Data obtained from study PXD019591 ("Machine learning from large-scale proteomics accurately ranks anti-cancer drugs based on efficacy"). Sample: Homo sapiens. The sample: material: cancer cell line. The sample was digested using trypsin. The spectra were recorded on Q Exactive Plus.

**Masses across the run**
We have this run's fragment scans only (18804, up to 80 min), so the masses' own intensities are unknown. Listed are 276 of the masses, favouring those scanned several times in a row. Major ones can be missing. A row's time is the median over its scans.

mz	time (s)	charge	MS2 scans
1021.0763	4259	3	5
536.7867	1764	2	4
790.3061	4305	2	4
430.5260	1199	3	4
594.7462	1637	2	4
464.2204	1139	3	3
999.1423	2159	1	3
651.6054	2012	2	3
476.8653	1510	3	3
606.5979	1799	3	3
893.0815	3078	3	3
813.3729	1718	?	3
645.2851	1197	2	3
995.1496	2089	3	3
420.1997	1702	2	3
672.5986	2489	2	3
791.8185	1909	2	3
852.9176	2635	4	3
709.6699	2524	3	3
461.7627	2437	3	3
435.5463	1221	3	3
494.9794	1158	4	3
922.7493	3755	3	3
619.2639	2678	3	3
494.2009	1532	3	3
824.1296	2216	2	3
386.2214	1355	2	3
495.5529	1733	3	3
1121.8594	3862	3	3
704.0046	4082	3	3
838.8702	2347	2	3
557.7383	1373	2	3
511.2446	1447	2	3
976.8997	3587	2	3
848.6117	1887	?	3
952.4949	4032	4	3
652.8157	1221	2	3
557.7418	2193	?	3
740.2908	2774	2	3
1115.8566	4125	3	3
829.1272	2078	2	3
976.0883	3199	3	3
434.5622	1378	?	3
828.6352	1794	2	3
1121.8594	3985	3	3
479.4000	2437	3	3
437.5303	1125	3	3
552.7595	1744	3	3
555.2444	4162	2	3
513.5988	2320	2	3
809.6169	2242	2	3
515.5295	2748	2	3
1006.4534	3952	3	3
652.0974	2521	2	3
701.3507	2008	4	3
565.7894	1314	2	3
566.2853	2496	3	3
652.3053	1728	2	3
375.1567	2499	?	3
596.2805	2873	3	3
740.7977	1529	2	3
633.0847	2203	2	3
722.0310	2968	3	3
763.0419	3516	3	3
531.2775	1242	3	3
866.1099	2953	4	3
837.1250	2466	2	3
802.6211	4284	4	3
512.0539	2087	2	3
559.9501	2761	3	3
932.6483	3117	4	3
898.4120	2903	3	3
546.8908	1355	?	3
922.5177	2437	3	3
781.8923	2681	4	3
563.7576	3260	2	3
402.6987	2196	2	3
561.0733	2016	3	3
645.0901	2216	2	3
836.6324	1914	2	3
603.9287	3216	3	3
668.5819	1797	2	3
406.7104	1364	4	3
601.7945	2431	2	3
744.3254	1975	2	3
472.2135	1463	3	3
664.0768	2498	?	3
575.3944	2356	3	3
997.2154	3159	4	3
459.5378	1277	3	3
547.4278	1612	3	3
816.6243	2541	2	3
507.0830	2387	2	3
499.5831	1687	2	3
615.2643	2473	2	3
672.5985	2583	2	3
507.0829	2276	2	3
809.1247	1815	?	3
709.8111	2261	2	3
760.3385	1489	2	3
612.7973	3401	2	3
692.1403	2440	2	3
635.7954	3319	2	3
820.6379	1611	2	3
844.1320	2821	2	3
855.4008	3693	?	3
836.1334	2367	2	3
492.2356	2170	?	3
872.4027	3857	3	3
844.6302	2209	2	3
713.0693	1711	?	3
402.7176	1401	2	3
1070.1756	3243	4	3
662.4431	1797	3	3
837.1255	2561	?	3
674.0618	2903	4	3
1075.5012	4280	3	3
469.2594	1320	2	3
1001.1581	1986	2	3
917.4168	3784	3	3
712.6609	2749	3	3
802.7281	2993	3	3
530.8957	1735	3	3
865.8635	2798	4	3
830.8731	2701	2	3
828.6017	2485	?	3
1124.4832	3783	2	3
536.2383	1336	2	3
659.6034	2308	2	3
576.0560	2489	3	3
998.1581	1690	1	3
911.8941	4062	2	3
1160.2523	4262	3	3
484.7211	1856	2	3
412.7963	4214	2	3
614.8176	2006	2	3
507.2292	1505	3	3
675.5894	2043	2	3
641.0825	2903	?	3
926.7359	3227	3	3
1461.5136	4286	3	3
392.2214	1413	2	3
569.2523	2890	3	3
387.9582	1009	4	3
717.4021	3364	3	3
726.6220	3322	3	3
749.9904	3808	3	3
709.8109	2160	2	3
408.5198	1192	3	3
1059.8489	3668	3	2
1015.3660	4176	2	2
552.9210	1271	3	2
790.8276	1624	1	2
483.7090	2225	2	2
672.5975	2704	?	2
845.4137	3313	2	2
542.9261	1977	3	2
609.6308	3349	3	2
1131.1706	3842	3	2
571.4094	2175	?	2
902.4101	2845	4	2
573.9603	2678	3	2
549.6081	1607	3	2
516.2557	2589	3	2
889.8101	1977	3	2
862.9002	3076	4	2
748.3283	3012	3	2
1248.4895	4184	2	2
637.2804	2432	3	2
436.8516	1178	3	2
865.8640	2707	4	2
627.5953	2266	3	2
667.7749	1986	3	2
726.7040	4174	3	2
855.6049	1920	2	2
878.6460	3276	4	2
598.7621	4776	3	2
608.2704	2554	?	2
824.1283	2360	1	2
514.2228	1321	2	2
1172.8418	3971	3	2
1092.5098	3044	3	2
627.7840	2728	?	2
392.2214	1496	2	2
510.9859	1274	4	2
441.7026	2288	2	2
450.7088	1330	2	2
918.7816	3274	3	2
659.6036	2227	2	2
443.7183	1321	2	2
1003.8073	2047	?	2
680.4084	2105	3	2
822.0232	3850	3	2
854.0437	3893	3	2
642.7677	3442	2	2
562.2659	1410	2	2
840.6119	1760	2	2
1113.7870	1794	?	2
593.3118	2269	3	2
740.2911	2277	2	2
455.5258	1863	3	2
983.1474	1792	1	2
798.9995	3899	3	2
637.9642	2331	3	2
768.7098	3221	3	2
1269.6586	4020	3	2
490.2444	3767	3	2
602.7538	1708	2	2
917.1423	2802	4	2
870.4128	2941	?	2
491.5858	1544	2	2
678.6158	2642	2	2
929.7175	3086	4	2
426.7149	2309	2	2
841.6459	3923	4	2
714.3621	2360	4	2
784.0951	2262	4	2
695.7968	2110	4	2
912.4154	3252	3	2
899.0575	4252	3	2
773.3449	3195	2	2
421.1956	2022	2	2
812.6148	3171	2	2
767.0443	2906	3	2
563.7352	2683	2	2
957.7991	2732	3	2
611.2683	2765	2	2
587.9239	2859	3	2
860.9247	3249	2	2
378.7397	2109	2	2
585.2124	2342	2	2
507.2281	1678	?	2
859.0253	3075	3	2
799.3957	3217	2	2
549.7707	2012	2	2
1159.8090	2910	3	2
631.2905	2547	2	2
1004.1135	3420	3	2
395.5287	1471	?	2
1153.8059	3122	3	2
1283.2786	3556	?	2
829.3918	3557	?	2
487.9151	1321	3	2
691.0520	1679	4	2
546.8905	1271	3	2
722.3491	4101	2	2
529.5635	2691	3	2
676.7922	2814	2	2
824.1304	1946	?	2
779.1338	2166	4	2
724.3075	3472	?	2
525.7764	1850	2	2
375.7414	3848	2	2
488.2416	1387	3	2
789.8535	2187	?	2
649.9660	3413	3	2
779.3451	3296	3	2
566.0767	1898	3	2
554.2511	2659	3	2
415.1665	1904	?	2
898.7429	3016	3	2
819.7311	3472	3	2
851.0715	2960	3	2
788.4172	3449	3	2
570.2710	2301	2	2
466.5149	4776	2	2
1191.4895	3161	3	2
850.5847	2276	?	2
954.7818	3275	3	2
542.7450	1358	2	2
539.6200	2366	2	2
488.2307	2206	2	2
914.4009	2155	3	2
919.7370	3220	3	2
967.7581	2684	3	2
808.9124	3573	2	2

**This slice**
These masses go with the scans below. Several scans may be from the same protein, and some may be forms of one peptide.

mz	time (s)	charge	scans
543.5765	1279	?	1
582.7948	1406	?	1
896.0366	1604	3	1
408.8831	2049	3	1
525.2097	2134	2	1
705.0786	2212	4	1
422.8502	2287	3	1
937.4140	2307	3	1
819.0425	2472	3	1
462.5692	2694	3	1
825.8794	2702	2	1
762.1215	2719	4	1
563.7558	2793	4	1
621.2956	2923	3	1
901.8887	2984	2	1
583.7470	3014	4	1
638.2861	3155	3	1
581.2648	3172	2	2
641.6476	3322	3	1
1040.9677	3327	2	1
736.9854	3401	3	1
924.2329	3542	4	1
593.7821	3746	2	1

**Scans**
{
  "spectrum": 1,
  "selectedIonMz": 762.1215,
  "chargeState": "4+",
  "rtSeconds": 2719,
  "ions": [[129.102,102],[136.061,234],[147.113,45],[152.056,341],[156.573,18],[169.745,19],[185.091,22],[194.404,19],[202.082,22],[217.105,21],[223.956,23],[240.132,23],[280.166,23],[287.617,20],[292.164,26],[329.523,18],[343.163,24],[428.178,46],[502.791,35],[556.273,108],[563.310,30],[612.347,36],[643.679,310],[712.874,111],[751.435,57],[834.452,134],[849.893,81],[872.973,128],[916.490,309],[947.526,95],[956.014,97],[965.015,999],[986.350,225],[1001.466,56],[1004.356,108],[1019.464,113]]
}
Best candidate: KYS[+79.9663]EVDDSLPSGGEKPSKNETGLLSSIK
Certainty: medium, 75%
Other candidates: KYSEVDDS[+79.9663]LPSGGEKPSKNETGLLSSIK - very low, 10%
These differ only in where the modification sits.
Source protein: CTD small phosphatase-like protein 2 (CTDSPL2, Q05D32)
What each peak is, assuming the first:
  147.113 y(1)
  751.435 y(14)++
  563.310 y(16)+++
  872.973 y(17)++
  916.490 y(18)++
  965.015 y(19)++
  643.679 y(19)+++
  292.164 b(2)
  1004.356 b(8)
  129.102 y(1)-H2O
  956.014 y(19)-H2O++
  986.350 b(8)-H2O
  1019.464 b(9)-H3PO4
  185.091 internal PS
  202.082 internal SGG
  428.178 internal PSGGE
  556.273 internal PSKNE

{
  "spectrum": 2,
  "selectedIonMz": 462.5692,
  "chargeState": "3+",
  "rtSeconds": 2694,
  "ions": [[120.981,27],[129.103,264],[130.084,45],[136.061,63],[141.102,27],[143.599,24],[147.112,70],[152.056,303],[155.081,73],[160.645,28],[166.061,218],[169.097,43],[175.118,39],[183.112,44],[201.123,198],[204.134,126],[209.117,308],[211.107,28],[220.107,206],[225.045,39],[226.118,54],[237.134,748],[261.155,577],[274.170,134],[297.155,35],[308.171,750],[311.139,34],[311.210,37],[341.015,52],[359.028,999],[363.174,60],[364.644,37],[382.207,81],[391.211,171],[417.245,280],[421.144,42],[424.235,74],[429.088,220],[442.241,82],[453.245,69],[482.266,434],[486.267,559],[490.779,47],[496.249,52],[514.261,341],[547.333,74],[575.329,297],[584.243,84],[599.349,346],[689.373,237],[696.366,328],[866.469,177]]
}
Best candidate: VHAPGLNLS[+79.9663]GVGGK
Certainty: high, 99%
Source protein: Neuroblast differentiation-associated protein AHNAK (AHNAK, Q09666)
What each peak is:
  147.112 y(1)
  204.134 y(2)
  261.155 y(3)
  417.245 y(5)
  584.243 y(6)
  237.134 b(2)
  308.171 b(3)
  575.329 b(6)
  689.373 b(7)
  129.103 y(1)-H2O
  130.084 y(1)-NH3
  486.267 y(6)-H3PO4
  599.349 y(7)-H3PO4
  490.779 y(11)-H3PO4++
  547.333 a(6)
  141.102 internal AP-CO
  155.081 internal PG
  169.097 internal AP
  226.118 internal APG
  363.174 internal HAPG
  382.207 internal PGLN

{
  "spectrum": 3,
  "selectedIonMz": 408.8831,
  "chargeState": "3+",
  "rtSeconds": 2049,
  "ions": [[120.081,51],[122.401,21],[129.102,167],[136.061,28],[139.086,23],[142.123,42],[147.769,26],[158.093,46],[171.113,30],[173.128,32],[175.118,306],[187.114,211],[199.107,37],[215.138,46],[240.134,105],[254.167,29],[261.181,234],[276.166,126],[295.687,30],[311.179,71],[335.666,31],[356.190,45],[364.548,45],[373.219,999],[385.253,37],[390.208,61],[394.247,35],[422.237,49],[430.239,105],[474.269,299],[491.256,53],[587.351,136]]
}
Best candidate: QKS[+79.9663]LTLTPTR
Certainty: low, 60%
Other candidates: QKSLT[+79.9663]LTPTR - very low, 35%
These differ only in where the modification sits.
Source protein: Girdin (CCDC88A, Q3V6T2)
What each peak is, assuming the first:
  175.118 y(1)
  276.166 y(2)
  373.219 y(3)
  187.114 y(3)++
  474.269 y(4)
  587.351 y(5)
  158.093 y(1)-NH3
  356.190 y(3)-NH3
  240.134 b(2)-NH3
  120.081 b(2)-H2O++
  171.113 internal TP-CO
  199.107 internal TP
  215.138 internal LT

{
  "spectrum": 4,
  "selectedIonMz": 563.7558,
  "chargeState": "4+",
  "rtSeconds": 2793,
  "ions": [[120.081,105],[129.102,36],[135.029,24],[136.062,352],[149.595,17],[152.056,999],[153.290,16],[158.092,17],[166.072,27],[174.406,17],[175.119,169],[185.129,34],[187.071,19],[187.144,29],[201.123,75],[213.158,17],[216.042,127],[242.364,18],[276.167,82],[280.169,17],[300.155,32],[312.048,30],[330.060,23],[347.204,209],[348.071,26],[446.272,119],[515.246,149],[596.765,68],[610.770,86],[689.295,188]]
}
Best candidate: IADPEHDHTGFLTEY[+79.9663]VATR
Certainty: medium, 65%
Other candidates: IADPEHDHTGFLT[+79.9663]EYVATR - very low, 25%
These differ only in where the modification sits.
Source protein: Mitogen-activated protein kinase 3 (MAPK3, P27361)
What each peak is, assuming the first:
  175.119 y(1)
  276.167 y(2)
  347.204 y(3)
  446.272 y(4)
  689.295 y(5)
  185.129 b(2)
  300.155 b(3)
  610.770 b(11)++
  158.092 y(1)-NH3
  120.081 imm(F)
  216.042 imm(Y(ph))

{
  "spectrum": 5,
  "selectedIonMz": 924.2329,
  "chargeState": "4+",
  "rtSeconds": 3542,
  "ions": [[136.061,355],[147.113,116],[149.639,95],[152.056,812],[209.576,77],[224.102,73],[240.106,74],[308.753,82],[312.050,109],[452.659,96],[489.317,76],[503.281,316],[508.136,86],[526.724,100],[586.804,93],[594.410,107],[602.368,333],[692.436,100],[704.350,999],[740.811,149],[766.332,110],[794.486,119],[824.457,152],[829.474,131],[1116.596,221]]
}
Best candidate: RKPVLPALTINPTIAEGPS[+79.9663]PTSEGASEANLVDLQK
Certainty: very low, 30%
Other candidates: RKPVLPALT[+79.9663]INPTIAEGPSPTSEGASEANLVDLQK - very low, 10%; RKPVLPALTINPTIAEGPSPTS[+79.9663]EGASEANLVDLQK - very low, 5%; RKPVLPALTINPT[+79.9663]IAEGPSPTSEGASEANLVDLQK - very low, 5%
These differ only in where the modification sits.
Source protein: Dual specificity mitogen-activated protein kinase kinase 2 (MAP2K2, P36507), if the peptide is right
What each peak is, assuming the first:
  147.113 y(1)
  503.281 y(4)
  829.474 y(7)
  1116.596 y(10)
  594.410 b(5)
  692.436 b(13)-H2O++

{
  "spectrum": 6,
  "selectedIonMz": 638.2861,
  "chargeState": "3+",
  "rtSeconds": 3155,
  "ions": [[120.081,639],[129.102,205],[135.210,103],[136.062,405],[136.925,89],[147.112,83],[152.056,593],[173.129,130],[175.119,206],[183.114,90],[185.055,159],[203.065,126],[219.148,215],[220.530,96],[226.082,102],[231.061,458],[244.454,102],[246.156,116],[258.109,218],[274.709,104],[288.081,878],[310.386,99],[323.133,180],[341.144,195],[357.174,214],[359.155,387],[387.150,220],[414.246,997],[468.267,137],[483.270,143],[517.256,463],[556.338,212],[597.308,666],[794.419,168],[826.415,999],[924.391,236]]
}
Best candidate: DDGVFVQEVTQNS[+79.9663]PAAR
Certainty: high, 99%
Source protein: Neuroblast differentiation-associated protein AHNAK (AHNAK, Q09666)
What each peak is:
  175.119 y(1)
  246.156 y(2)
  414.246 y(4)
  924.391 y(8)
  231.061 b(2)
  288.081 b(3)
  387.150 b(4)
  483.270 y(5)-H3PO4
  597.308 y(6)-H3PO4
  826.415 y(8)-H3PO4
  203.065 a(2)
  359.155 a(4)
  258.109 internal QE
  357.174 internal VQE
  120.081 imm(F)

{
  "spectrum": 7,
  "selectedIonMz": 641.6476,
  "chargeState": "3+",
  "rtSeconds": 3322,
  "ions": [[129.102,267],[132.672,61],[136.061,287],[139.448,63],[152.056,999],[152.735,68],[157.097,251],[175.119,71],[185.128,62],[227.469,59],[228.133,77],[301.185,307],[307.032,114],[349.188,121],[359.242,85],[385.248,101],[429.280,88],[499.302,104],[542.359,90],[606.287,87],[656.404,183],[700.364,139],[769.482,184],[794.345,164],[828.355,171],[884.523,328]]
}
Best candidate: SPQISMS[+79.9663]DIDLNLKGPK
Certainty: low, 45%
Other candidates: SPQIS[+79.9663]MSDIDLNLKGPK - low, 40%; S[+79.9663]PQISMSDIDLNLKGPK - very low, 10%
These differ only in where the modification sits.
Source protein: Neuroblast differentiation-associated protein AHNAK (AHNAK, Q09666)
What each peak is, assuming the first:
  301.185 y(3)
  429.280 y(4)
  542.359 y(5)
  656.404 y(6)
  769.482 y(7)
  385.248 y(7)++
  884.523 y(8)
  499.302 y(9)++
  129.102 y(1)-H2O
  700.364 y(13)-H3PO4++
  828.355 b(8)-H3PO4
  157.097 a(2)
  228.133 internal LN

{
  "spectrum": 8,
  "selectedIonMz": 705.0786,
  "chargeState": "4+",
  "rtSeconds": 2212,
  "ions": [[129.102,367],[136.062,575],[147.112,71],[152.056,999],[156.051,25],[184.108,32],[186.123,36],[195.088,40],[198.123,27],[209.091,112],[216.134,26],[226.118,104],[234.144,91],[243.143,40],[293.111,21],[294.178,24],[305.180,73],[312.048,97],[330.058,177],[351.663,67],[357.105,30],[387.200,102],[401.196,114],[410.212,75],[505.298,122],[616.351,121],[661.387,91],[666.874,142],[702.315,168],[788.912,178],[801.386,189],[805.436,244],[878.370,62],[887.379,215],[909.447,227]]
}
Best candidate: SKGHYEVTGS[+79.9663]DDETGKLQGSGVSLASK
Certainty: fairly high, 85%
Other candidates: SKGHYEVT[+79.9663]GSDDETGKLQGSGVSLASK - very low, 15%
These differ only in where the modification sits.
Source protein: Neuroblast differentiation-associated protein AHNAK (AHNAK, Q09666)
What each peak is, assuming the first:
  147.112 y(1)
  234.144 y(2)
  305.180 y(3)
  505.298 y(5)
  661.387 y(7)
  805.436 y(9)
  616.351 y(13)++
  666.874 y(14)++
  788.912 y(16)++
  216.134 b(2)
  410.212 b(4)
  702.315 b(6)
  351.663 b(6)++
  801.386 b(7)
  401.196 b(7)++
  129.102 y(1)-H2O
  909.447 y(19)-H3PO4++
  198.123 b(2)-H2O
  186.123 internal KG
  195.088 internal GH
  293.111 internal YE

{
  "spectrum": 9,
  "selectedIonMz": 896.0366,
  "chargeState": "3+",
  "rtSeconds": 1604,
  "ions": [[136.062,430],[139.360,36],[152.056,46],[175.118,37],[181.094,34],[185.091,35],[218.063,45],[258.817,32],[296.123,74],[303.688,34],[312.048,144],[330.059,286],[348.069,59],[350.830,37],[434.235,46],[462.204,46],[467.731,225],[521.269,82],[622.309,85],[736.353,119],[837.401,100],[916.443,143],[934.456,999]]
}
Best candidate: ASPSENNAGGGS[+79.9663]PSSGSGGNPTNTSGTTR
Certainty: very low, 30%
Other candidates: AS[+79.9663]PSENNAGGGSPSSGSGGNPTNTSGTTR - very low, 25%; ASPSENNAGGGSPSSGS[+79.9663]GGNPTNTSGTTR - very low, 10%; ASPSENNAGGGSPSS[+79.9663]GSGGNPTNTSGTTR - very low, 5%
These differ only in where the modification sits.
Source protein: SNF-related serine/threonine-protein kinase (SNRK, Q9NRH2), if the peptide is right
What each peak is, assuming the first:
  175.118 y(1)
  434.235 y(4)
  521.269 y(5)
  622.309 y(6)
  736.353 y(7)
  837.401 y(8)
  934.456 y(9)
  467.731 y(9)++
  916.443 y(9)-H2O
  185.091 internal SP

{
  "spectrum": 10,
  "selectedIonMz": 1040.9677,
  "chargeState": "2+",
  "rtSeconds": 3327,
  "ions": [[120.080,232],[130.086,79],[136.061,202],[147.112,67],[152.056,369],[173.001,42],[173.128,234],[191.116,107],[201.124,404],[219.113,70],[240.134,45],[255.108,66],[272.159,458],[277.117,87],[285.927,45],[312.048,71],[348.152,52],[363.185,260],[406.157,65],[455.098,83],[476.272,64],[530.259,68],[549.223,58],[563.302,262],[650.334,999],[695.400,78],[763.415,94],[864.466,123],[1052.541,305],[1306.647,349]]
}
Best candidate: SLAFEEGS[+79.9663]QSTTISSLSEK
Certainty: fairly high, 95%
Source protein: Serine-protein kinase ATM (ATM, Q13315)
What each peak is:
  147.112 y(1)
  363.185 y(3)
  476.272 y(4)
  563.302 y(5)
  650.334 y(6)
  763.415 y(7)
  864.466 y(8)
  1052.541 y(10)
  201.124 b(2)
  272.159 b(3)
  130.086 y(1)-NH3
  1306.647 y(13)-H3PO4
  530.259 b(5)-H2O
  173.128 a(2)
  191.116 internal AF-CO
  219.113 internal AF
  277.117 internal FE
  348.152 internal AFE
  406.157 internal FEE
  120.080 imm(F)

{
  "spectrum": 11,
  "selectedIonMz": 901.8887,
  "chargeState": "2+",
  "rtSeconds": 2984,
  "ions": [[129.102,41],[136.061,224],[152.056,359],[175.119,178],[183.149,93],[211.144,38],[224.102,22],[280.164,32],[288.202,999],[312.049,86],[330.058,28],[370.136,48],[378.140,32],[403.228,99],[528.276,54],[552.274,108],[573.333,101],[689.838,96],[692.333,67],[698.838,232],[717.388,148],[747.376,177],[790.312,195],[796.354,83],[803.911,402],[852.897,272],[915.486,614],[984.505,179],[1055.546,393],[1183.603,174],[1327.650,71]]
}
Best candidate: LPS[+79.9663]GSGAAS[+79.9663]PTGSAVDIR
Certainty: high, 98%
Source protein: Neuroblast differentiation-associated protein AHNAK (AHNAK, Q09666)
What each peak is:
  175.119 y(1)
  288.202 y(2)
  403.228 y(3)
  573.333 y(5)
  717.388 y(7)
  915.486 y(9)
  211.144 b(2)
  378.140 b(3)
  984.505 y(10)-H3PO4
  1055.546 y(11)-H3PO4
  528.276 y(11)-H3PO4++
  1183.603 y(13)-H3PO4
  1327.650 y(15)-H3PO4
  796.354 y(17)-H3PO4++
  280.164 b(3)-H3PO4
  552.274 b(7)-H3PO4
  790.312 b(9)-H3PO4
  183.149 a(2)
  852.897 p-H3PO4++

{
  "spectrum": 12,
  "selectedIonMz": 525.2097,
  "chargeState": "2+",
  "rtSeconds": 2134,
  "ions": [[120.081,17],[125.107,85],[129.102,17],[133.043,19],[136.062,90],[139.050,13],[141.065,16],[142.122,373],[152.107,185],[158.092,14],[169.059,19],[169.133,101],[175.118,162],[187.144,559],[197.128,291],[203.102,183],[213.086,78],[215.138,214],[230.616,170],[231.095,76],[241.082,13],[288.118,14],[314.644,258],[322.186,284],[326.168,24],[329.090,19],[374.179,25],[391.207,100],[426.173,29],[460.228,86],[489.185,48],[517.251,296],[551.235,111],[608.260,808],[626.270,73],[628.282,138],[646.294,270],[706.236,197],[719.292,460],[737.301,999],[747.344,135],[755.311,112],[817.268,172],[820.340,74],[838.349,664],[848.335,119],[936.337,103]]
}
Best candidate: LTEGC[+57.0215]S[+79.9663]FR
Certainty: high, 99%
Source protein: Small ribosomal subunit protein eS27 (RPS27, P42677) (or a close relative)
What each peak is:
  175.118 y(1)
  322.186 y(2)
  489.185 y(3)
  706.236 y(5)
  215.138 b(2)
  158.092 y(1)-NH3
  391.207 y(3)-H3PO4
  551.235 y(4)-H3PO4
  608.260 y(5)-H3PO4
  737.301 y(6)-H3PO4
  817.268 y(6)-H2O
  838.349 y(7)-H3PO4
  197.128 b(2)-H2O
  326.168 b(3)-H2O
  187.144 a(2)
  203.102 internal TE-CO
  213.086 internal TE-H2O
  231.095 internal TE
  288.118 internal TEG
  120.081 imm(F)
  133.043 imm(C(cam))

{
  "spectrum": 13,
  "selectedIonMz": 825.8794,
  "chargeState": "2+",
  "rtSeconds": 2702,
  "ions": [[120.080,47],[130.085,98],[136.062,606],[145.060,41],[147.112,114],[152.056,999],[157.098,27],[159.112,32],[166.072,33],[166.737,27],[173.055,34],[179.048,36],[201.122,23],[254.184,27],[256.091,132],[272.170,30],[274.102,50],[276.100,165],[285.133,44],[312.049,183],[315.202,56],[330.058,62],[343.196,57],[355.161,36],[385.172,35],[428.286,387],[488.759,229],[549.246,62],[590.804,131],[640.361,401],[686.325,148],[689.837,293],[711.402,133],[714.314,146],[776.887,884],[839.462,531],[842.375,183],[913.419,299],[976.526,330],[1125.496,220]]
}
Best candidate: GSEVGFHGAAPDIS[+79.9663]VK
Certainty: high, 99%
Source protein: Neuroblast differentiation-associated protein AHNAK (AHNAK, Q09666)
What each peak is:
  147.112 y(1)
  145.060 b(2)
  274.102 b(3)
  714.314 b(7)
  842.375 b(9)
  913.419 b(10)
  1125.496 b(12)
  130.085 y(1)-NH3
  315.202 y(3)-H3PO4
  428.286 y(4)-H3PO4
  640.361 y(6)-H3PO4
  711.402 y(7)-H3PO4
  839.462 y(9)-H3PO4
  976.526 y(10)-H3PO4
  488.759 y(10)-H3PO4++
  590.804 y(12)-H3PO4++
  256.091 b(3)-H2O
  355.161 b(4)-H2O
  686.325 a(7)
  776.887 p-H3PO4++
  157.098 internal VG
  285.133 internal FH
  120.080 imm(F)

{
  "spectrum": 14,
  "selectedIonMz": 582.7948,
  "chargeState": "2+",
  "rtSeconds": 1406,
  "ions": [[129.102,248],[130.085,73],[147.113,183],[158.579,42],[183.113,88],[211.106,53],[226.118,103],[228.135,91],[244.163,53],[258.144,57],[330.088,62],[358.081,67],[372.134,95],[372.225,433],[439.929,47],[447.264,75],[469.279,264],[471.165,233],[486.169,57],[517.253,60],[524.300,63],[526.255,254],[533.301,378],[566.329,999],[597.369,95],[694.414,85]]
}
Best candidate: LNY[+79.9663]KPPPQK
Certainty: high, 99%
Source protein: Rho GDP-dissociation inhibitor 2 (ARHGDIB, P52566)
What each peak is:
  147.113 y(1)
  372.225 y(3)
  469.279 y(4)
  566.329 y(5)
  526.255 y(8)++
  228.135 b(2)
  471.165 b(3)
  129.102 y(1)-H2O
  130.085 y(1)-NH3
  258.144 y(2)-NH3
  211.106 b(2)-NH3
  226.118 internal PQ
  330.088 internal NY[+79.9663]-CO
  358.081 internal NY[+79.9663]
  372.134 internal Y[+79.9663]K

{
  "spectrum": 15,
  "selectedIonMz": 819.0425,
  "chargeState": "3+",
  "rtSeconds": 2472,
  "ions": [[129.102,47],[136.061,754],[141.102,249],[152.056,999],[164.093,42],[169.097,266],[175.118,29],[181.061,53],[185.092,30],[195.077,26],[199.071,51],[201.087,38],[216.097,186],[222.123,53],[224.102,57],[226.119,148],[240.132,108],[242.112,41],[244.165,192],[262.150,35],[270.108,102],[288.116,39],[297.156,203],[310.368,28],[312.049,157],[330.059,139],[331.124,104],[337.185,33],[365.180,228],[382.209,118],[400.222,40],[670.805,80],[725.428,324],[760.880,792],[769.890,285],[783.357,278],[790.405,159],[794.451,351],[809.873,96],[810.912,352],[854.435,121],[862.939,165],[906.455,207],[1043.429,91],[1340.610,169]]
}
Best candidate: SQDATFSPGSEQAEKS[+79.9663]PGPIVSR
Certainty: fairly high, 90%
Source protein: Zinc finger C3HC-type protein 1 (ZC3HC1, Q86WB0)
What each peak is:
  175.118 y(1)
  262.150 y(2)
  725.428 y(7)
  216.097 b(2)
  331.124 b(3)
  794.451 y(8)-H3PO4
  810.912 y(16)-H3PO4++
  854.435 y(17)-H3PO4++
  199.071 b(2)-NH3

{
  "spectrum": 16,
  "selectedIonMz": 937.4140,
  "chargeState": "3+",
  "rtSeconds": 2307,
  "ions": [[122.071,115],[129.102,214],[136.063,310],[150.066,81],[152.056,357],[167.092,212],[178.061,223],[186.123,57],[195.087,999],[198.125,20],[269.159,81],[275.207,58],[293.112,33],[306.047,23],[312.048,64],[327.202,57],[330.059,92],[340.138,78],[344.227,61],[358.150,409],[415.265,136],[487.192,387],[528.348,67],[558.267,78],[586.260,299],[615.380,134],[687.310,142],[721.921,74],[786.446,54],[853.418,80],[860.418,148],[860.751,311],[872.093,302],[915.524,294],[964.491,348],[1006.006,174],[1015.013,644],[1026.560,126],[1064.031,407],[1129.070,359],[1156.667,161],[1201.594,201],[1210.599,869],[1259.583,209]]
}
Best candidate: GHYEVTGS[+79.9663]DDETGKLQGSGVSLAS[+79.9663]KK
Certainty: fairly high, 85%
Other candidates: GHYEVTGSDDET[+79.9663]GKLQGSGVSLAS[+79.9663]KK - very low, 5%; GHYEVT[+79.9663]GSDDETGKLQGSGVSLAS[+79.9663]KK - very low, 5%
These differ only in where the modification sits.
Source protein: Neuroblast differentiation-associated protein AHNAK (AHNAK, Q09666)
What each peak is, assuming the first:
  275.207 y(2)
  195.087 b(2)
  358.150 b(3)
  487.192 b(4)
  586.260 b(5)
  687.310 b(6)
  129.102 y(1)-H2O
  344.227 y(3)-H3PO4
  415.265 y(4)-H3PO4
  528.348 y(5)-H3PO4
  615.380 y(6)-H3PO4
  915.524 y(10)-H3PO4
  1156.667 y(12)-H3PO4
  721.921 y(15)-H3PO4++
  786.446 y(16)-H3PO4++
  1259.583 y(24)-H3PO4++
  340.138 b(3)-H2O
  167.092 a(2)
  558.267 a(5)

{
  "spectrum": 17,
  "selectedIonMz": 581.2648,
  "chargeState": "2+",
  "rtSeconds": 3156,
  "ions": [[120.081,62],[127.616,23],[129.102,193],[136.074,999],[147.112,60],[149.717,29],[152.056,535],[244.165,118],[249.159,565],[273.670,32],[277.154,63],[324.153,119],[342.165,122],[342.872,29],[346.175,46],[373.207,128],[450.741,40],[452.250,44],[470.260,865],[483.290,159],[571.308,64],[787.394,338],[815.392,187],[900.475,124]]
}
Best candidate: YLS[+79.9663]FTPPEK
Certainty: high, 99%
Source protein: Serine/threonine-protein kinase PAK 2 (PAK2, Q13177)
What each peak is:
  147.112 y(1)
  373.207 y(3)
  470.260 y(4)
  571.308 y(5)
  277.154 b(2)
  129.102 y(1)-H2O
  452.250 y(4)-H2O
  787.394 y(7)-H3PO4
  900.475 y(8)-H3PO4
  450.741 y(8)-H3PO4++
  346.175 b(3)-H3PO4
  249.159 a(2)
  324.153 internal PPE
  120.081 imm(F)
  136.074 imm(Y)

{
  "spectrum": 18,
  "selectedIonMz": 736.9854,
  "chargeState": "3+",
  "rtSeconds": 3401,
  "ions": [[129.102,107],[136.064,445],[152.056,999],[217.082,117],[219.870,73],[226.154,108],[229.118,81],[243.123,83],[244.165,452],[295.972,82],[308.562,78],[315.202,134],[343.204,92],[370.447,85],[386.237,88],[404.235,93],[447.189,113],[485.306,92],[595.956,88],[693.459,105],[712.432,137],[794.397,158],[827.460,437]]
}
Best candidate: TGTC[+57.0215]RIS[+79.9663]MS[+79.9663]EVDLNVAAPK
Certainty: very low, 25%
Other candidates: TGT[+79.9663]C[+57.0215]RISMS[+79.9663]EVDLNVAAPK - very low, 15%; TGT[+79.9663]C[+57.0215]RIS[+79.9663]MSEVDLNVAAPK - very low, 15%; T[+79.9663]GTC[+57.0215]RISMS[+79.9663]EVDLNVAAPK - very low, 15%
These differ only in where the modification sits.
Source protein: Neuroblast differentiation-associated protein AHNAK (AHNAK, Q09666), if the peptide is right
What each peak is, assuming the first:
  244.165 y(2)
  315.202 y(3)
  386.237 y(4)
  485.306 y(5)
  712.432 y(7)
  827.460 y(8)
  129.102 y(1)-H2O
  226.154 y(2)-H2O

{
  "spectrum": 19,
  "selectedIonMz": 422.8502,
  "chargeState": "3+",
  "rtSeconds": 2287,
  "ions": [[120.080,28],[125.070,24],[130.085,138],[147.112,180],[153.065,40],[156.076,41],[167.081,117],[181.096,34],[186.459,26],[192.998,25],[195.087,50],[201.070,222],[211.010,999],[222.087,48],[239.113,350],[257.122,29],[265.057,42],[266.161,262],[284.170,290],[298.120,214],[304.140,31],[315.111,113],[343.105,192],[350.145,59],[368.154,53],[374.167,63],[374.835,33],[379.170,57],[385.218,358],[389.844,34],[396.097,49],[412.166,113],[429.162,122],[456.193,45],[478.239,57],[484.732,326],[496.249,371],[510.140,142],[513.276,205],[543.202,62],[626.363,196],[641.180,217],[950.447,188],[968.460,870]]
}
Best candidate: MPS[+79.9663]MNIQTHK
Certainty: high, 98%
Source protein: Neuroblast differentiation-associated protein AHNAK (AHNAK, Q09666)
What each peak is:
  147.112 y(1)
  284.170 y(2)
  385.218 y(3)
  513.276 y(4)
  626.363 y(5)
  379.170 y(9)+++
  396.097 b(3)
  641.180 b(5)
  130.085 y(1)-NH3
  266.161 y(2)-H2O
  496.249 y(4)-NH3
  298.120 b(3)-H3PO4
  429.162 b(4)-H3PO4
  543.202 b(5)-H3PO4
  510.140 internal PS[+79.9663]MN

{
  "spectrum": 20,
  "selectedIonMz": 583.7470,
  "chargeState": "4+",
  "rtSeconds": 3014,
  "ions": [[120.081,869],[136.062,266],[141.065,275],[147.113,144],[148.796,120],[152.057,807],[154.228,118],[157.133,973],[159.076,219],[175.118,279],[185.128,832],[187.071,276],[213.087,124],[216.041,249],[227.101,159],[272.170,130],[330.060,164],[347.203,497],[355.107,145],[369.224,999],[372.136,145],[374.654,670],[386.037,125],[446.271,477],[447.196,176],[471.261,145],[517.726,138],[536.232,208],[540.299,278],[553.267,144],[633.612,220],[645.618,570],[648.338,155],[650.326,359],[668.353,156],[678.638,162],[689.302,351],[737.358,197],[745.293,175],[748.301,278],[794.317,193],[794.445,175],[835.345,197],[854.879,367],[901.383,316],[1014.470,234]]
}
Best candidate: IADPEHDHTGFLT[+79.9663]EY[+79.9663]VATR
Certainty: fairly high, 90%
Other candidates: IADPEHDHT[+79.9663]GFLTEY[+79.9663]VATR - very low, 5%
These differ only in where the modification sits.
Source protein: Mitogen-activated protein kinase 3 (MAPK3, P27361)
What each peak is, assuming the first:
  175.118 y(1)
  347.203 y(3)
  446.271 y(4)
  689.302 y(5)
  185.128 b(2)
  901.383 y(7)-H3PO4
  1014.470 y(8)-H3PO4
  854.879 y(14)-H3PO4++
  157.133 a(2)
  120.081 imm(F)
  216.041 imm(Y(ph))

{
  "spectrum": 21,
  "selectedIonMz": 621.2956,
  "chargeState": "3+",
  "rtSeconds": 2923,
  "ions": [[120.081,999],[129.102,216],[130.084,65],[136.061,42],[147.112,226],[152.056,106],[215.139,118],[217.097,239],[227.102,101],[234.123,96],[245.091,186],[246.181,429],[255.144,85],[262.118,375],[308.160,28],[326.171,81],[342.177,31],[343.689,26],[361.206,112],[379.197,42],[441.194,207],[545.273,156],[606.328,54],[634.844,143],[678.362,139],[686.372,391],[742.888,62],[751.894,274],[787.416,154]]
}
Best candidate: FNFSGS[+79.9663]KVQTPEVDVK
Certainty: fairly high, 90%
Other candidates: FNFSGSKVQT[+79.9663]PEVDVK - very low, 5%
These differ only in where the modification sits.
Source protein: Neuroblast differentiation-associated protein AHNAK (AHNAK, Q09666)
What each peak is, assuming the first:
  147.112 y(1)
  246.181 y(2)
  361.206 y(3)
  686.372 y(6)
  343.689 y(6)++
  787.416 y(7)
  262.118 b(2)
  129.102 y(1)-H2O
  130.084 y(1)-NH3
  606.328 y(11)-H3PO4++
  634.844 y(12)-H3PO4++
  678.362 y(13)-H3PO4++
  751.894 y(14)-H3PO4++
  245.091 b(2)-NH3
  234.123 a(2)
  227.102 internal PE
  308.160 internal PEV-H2O
  326.171 internal PEV
  441.194 internal PEVD
  120.081 imm(F)

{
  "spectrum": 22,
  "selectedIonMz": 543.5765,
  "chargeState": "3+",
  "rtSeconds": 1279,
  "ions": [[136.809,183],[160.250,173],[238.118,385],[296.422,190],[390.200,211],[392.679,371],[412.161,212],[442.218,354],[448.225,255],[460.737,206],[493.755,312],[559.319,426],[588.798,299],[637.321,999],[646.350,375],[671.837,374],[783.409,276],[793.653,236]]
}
Best candidate: STS[+79.9663]PAGQHHSPISSR
Certainty: fairly high, 95%
Source protein: Zinc finger CCCH domain-containing protein 13 (ZC3H13, Q5T200)
What each peak is:
  559.319 y(5)
  646.350 y(6)
  783.409 y(7)
  460.737 y(8)++
  588.798 y(11)++
  637.321 y(12)++
  671.837 y(13)-H3PO4++

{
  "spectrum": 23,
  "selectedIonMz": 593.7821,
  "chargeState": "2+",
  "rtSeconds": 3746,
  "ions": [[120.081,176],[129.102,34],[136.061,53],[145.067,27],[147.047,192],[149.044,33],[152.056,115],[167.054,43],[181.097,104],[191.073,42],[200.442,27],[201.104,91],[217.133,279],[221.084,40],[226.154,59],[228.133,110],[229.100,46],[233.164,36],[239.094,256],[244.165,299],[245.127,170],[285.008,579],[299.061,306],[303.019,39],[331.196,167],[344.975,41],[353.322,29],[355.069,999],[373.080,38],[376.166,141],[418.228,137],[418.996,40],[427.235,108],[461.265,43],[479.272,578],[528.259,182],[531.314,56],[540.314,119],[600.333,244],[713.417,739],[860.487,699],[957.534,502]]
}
Best candidate: MPFLS[+79.9663]ISSPK
Certainty: high, 99%
Source protein: Neuroblast differentiation-associated protein AHNAK (AHNAK, Q09666)
What each peak is:
  244.165 y(2)
  331.196 y(3)
  418.228 y(4)
  531.314 y(5)
  528.259 y(9)++
  229.100 b(2)
  376.166 b(3)
  129.102 y(1)-H2O
  226.154 y(2)-H2O
  600.333 y(6)-H3PO4
  713.417 y(7)-H3PO4
  860.487 y(8)-H3PO4
  957.534 y(9)-H3PO4
  479.272 y(9)-H3PO4++
  201.104 a(2)
  217.133 internal PF-CO
  245.127 internal PF
  120.081 imm(F)

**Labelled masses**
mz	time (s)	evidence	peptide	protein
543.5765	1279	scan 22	STS[+79.9663]PAGQHHSPISSR	ZC3H13
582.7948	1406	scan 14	LNY[+79.9663]KPPPQK	ARHGDIB
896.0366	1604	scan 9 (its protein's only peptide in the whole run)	ASPSENNAGGGS[+79.9663]PSSGSGGNPTNTSGTTR (only a guess)	SNRK, if the peptide is right (rests on one peptide)
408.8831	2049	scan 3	QKS[+79.9663]LTLTPTR (site uncertain)	CCDC88A
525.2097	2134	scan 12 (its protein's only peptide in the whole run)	LTEGC[+57.0215]S[+79.9663]FR	RPS27 (or a close relative) (rests on one peptide)
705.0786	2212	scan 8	SKGHYEVTGS[+79.9663]DDETGKLQGSGVSLASK (site uncertain)	AHNAK
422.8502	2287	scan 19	MPS[+79.9663]MNIQTHK	AHNAK
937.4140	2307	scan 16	GHYEVTGS[+79.9663]DDETGKLQGSGVSLAS[+79.9663]KK (site uncertain)	AHNAK
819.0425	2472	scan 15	SQDATFSPGSEQAEKS[+79.9663]PGPIVSR	ZC3HC1
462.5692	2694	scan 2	VHAPGLNLS[+79.9663]GVGGK	AHNAK
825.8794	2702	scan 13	GSEVGFHGAAPDIS[+79.9663]VK	AHNAK
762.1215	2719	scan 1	KYS[+79.9663]EVDDSLPSGGEKPSKNETGLLSSIK (site uncertain)	CTDSPL2
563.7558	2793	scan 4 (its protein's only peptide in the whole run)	IADPEHDHTGFLTEY[+79.9663]VATR (site uncertain)	MAPK3 (rests on one peptide)
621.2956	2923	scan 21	FNFSGS[+79.9663]KVQTPEVDVK (site uncertain)	AHNAK
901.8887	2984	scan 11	LPS[+79.9663]GSGAAS[+79.9663]PTGSAVDIR	AHNAK
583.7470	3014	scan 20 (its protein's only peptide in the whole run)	IADPEHDHTGFLT[+79.9663]EY[+79.9663]VATR (site uncertain)	MAPK3 (rests on one peptide)
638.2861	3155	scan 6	DDGVFVQEVTQNS[+79.9663]PAAR	AHNAK
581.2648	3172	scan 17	YLS[+79.9663]FTPPEK	PAK2
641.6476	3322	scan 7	SPQISMS[+79.9663]DIDLNLKGPK (site uncertain)	AHNAK
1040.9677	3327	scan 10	SLAFEEGS[+79.9663]QSTTISSLSEK	ATM
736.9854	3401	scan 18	TGTC[+57.0215]RIS[+79.9663]MS[+79.9663]EVDLNVAAPK (only a guess)	AHNAK, if the peptide is right
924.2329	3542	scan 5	RKPVLPALTINPTIAEGPS[+79.9663]PTSEGASEANLVDLQK (only a guess)	MAP2K2, if the peptide is right
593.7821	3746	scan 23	MPFLS[+79.9663]ISSPK	AHNAK

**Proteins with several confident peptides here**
- Scans 2, 6, 7, 8, 11, 13, 16, 19, 21 and 23: 10 peptides of Neuroblast differentiation-associated protein AHNAK (AHNAK, Q09666). These scans cover residues 29-45, 208-225, 1569-1578, 3357-3372, 3405-3414, 4516-4532, 5324-5337, 5529-5544 and 5832-5859 of its 5890 residues. Scan 18 may belong here too.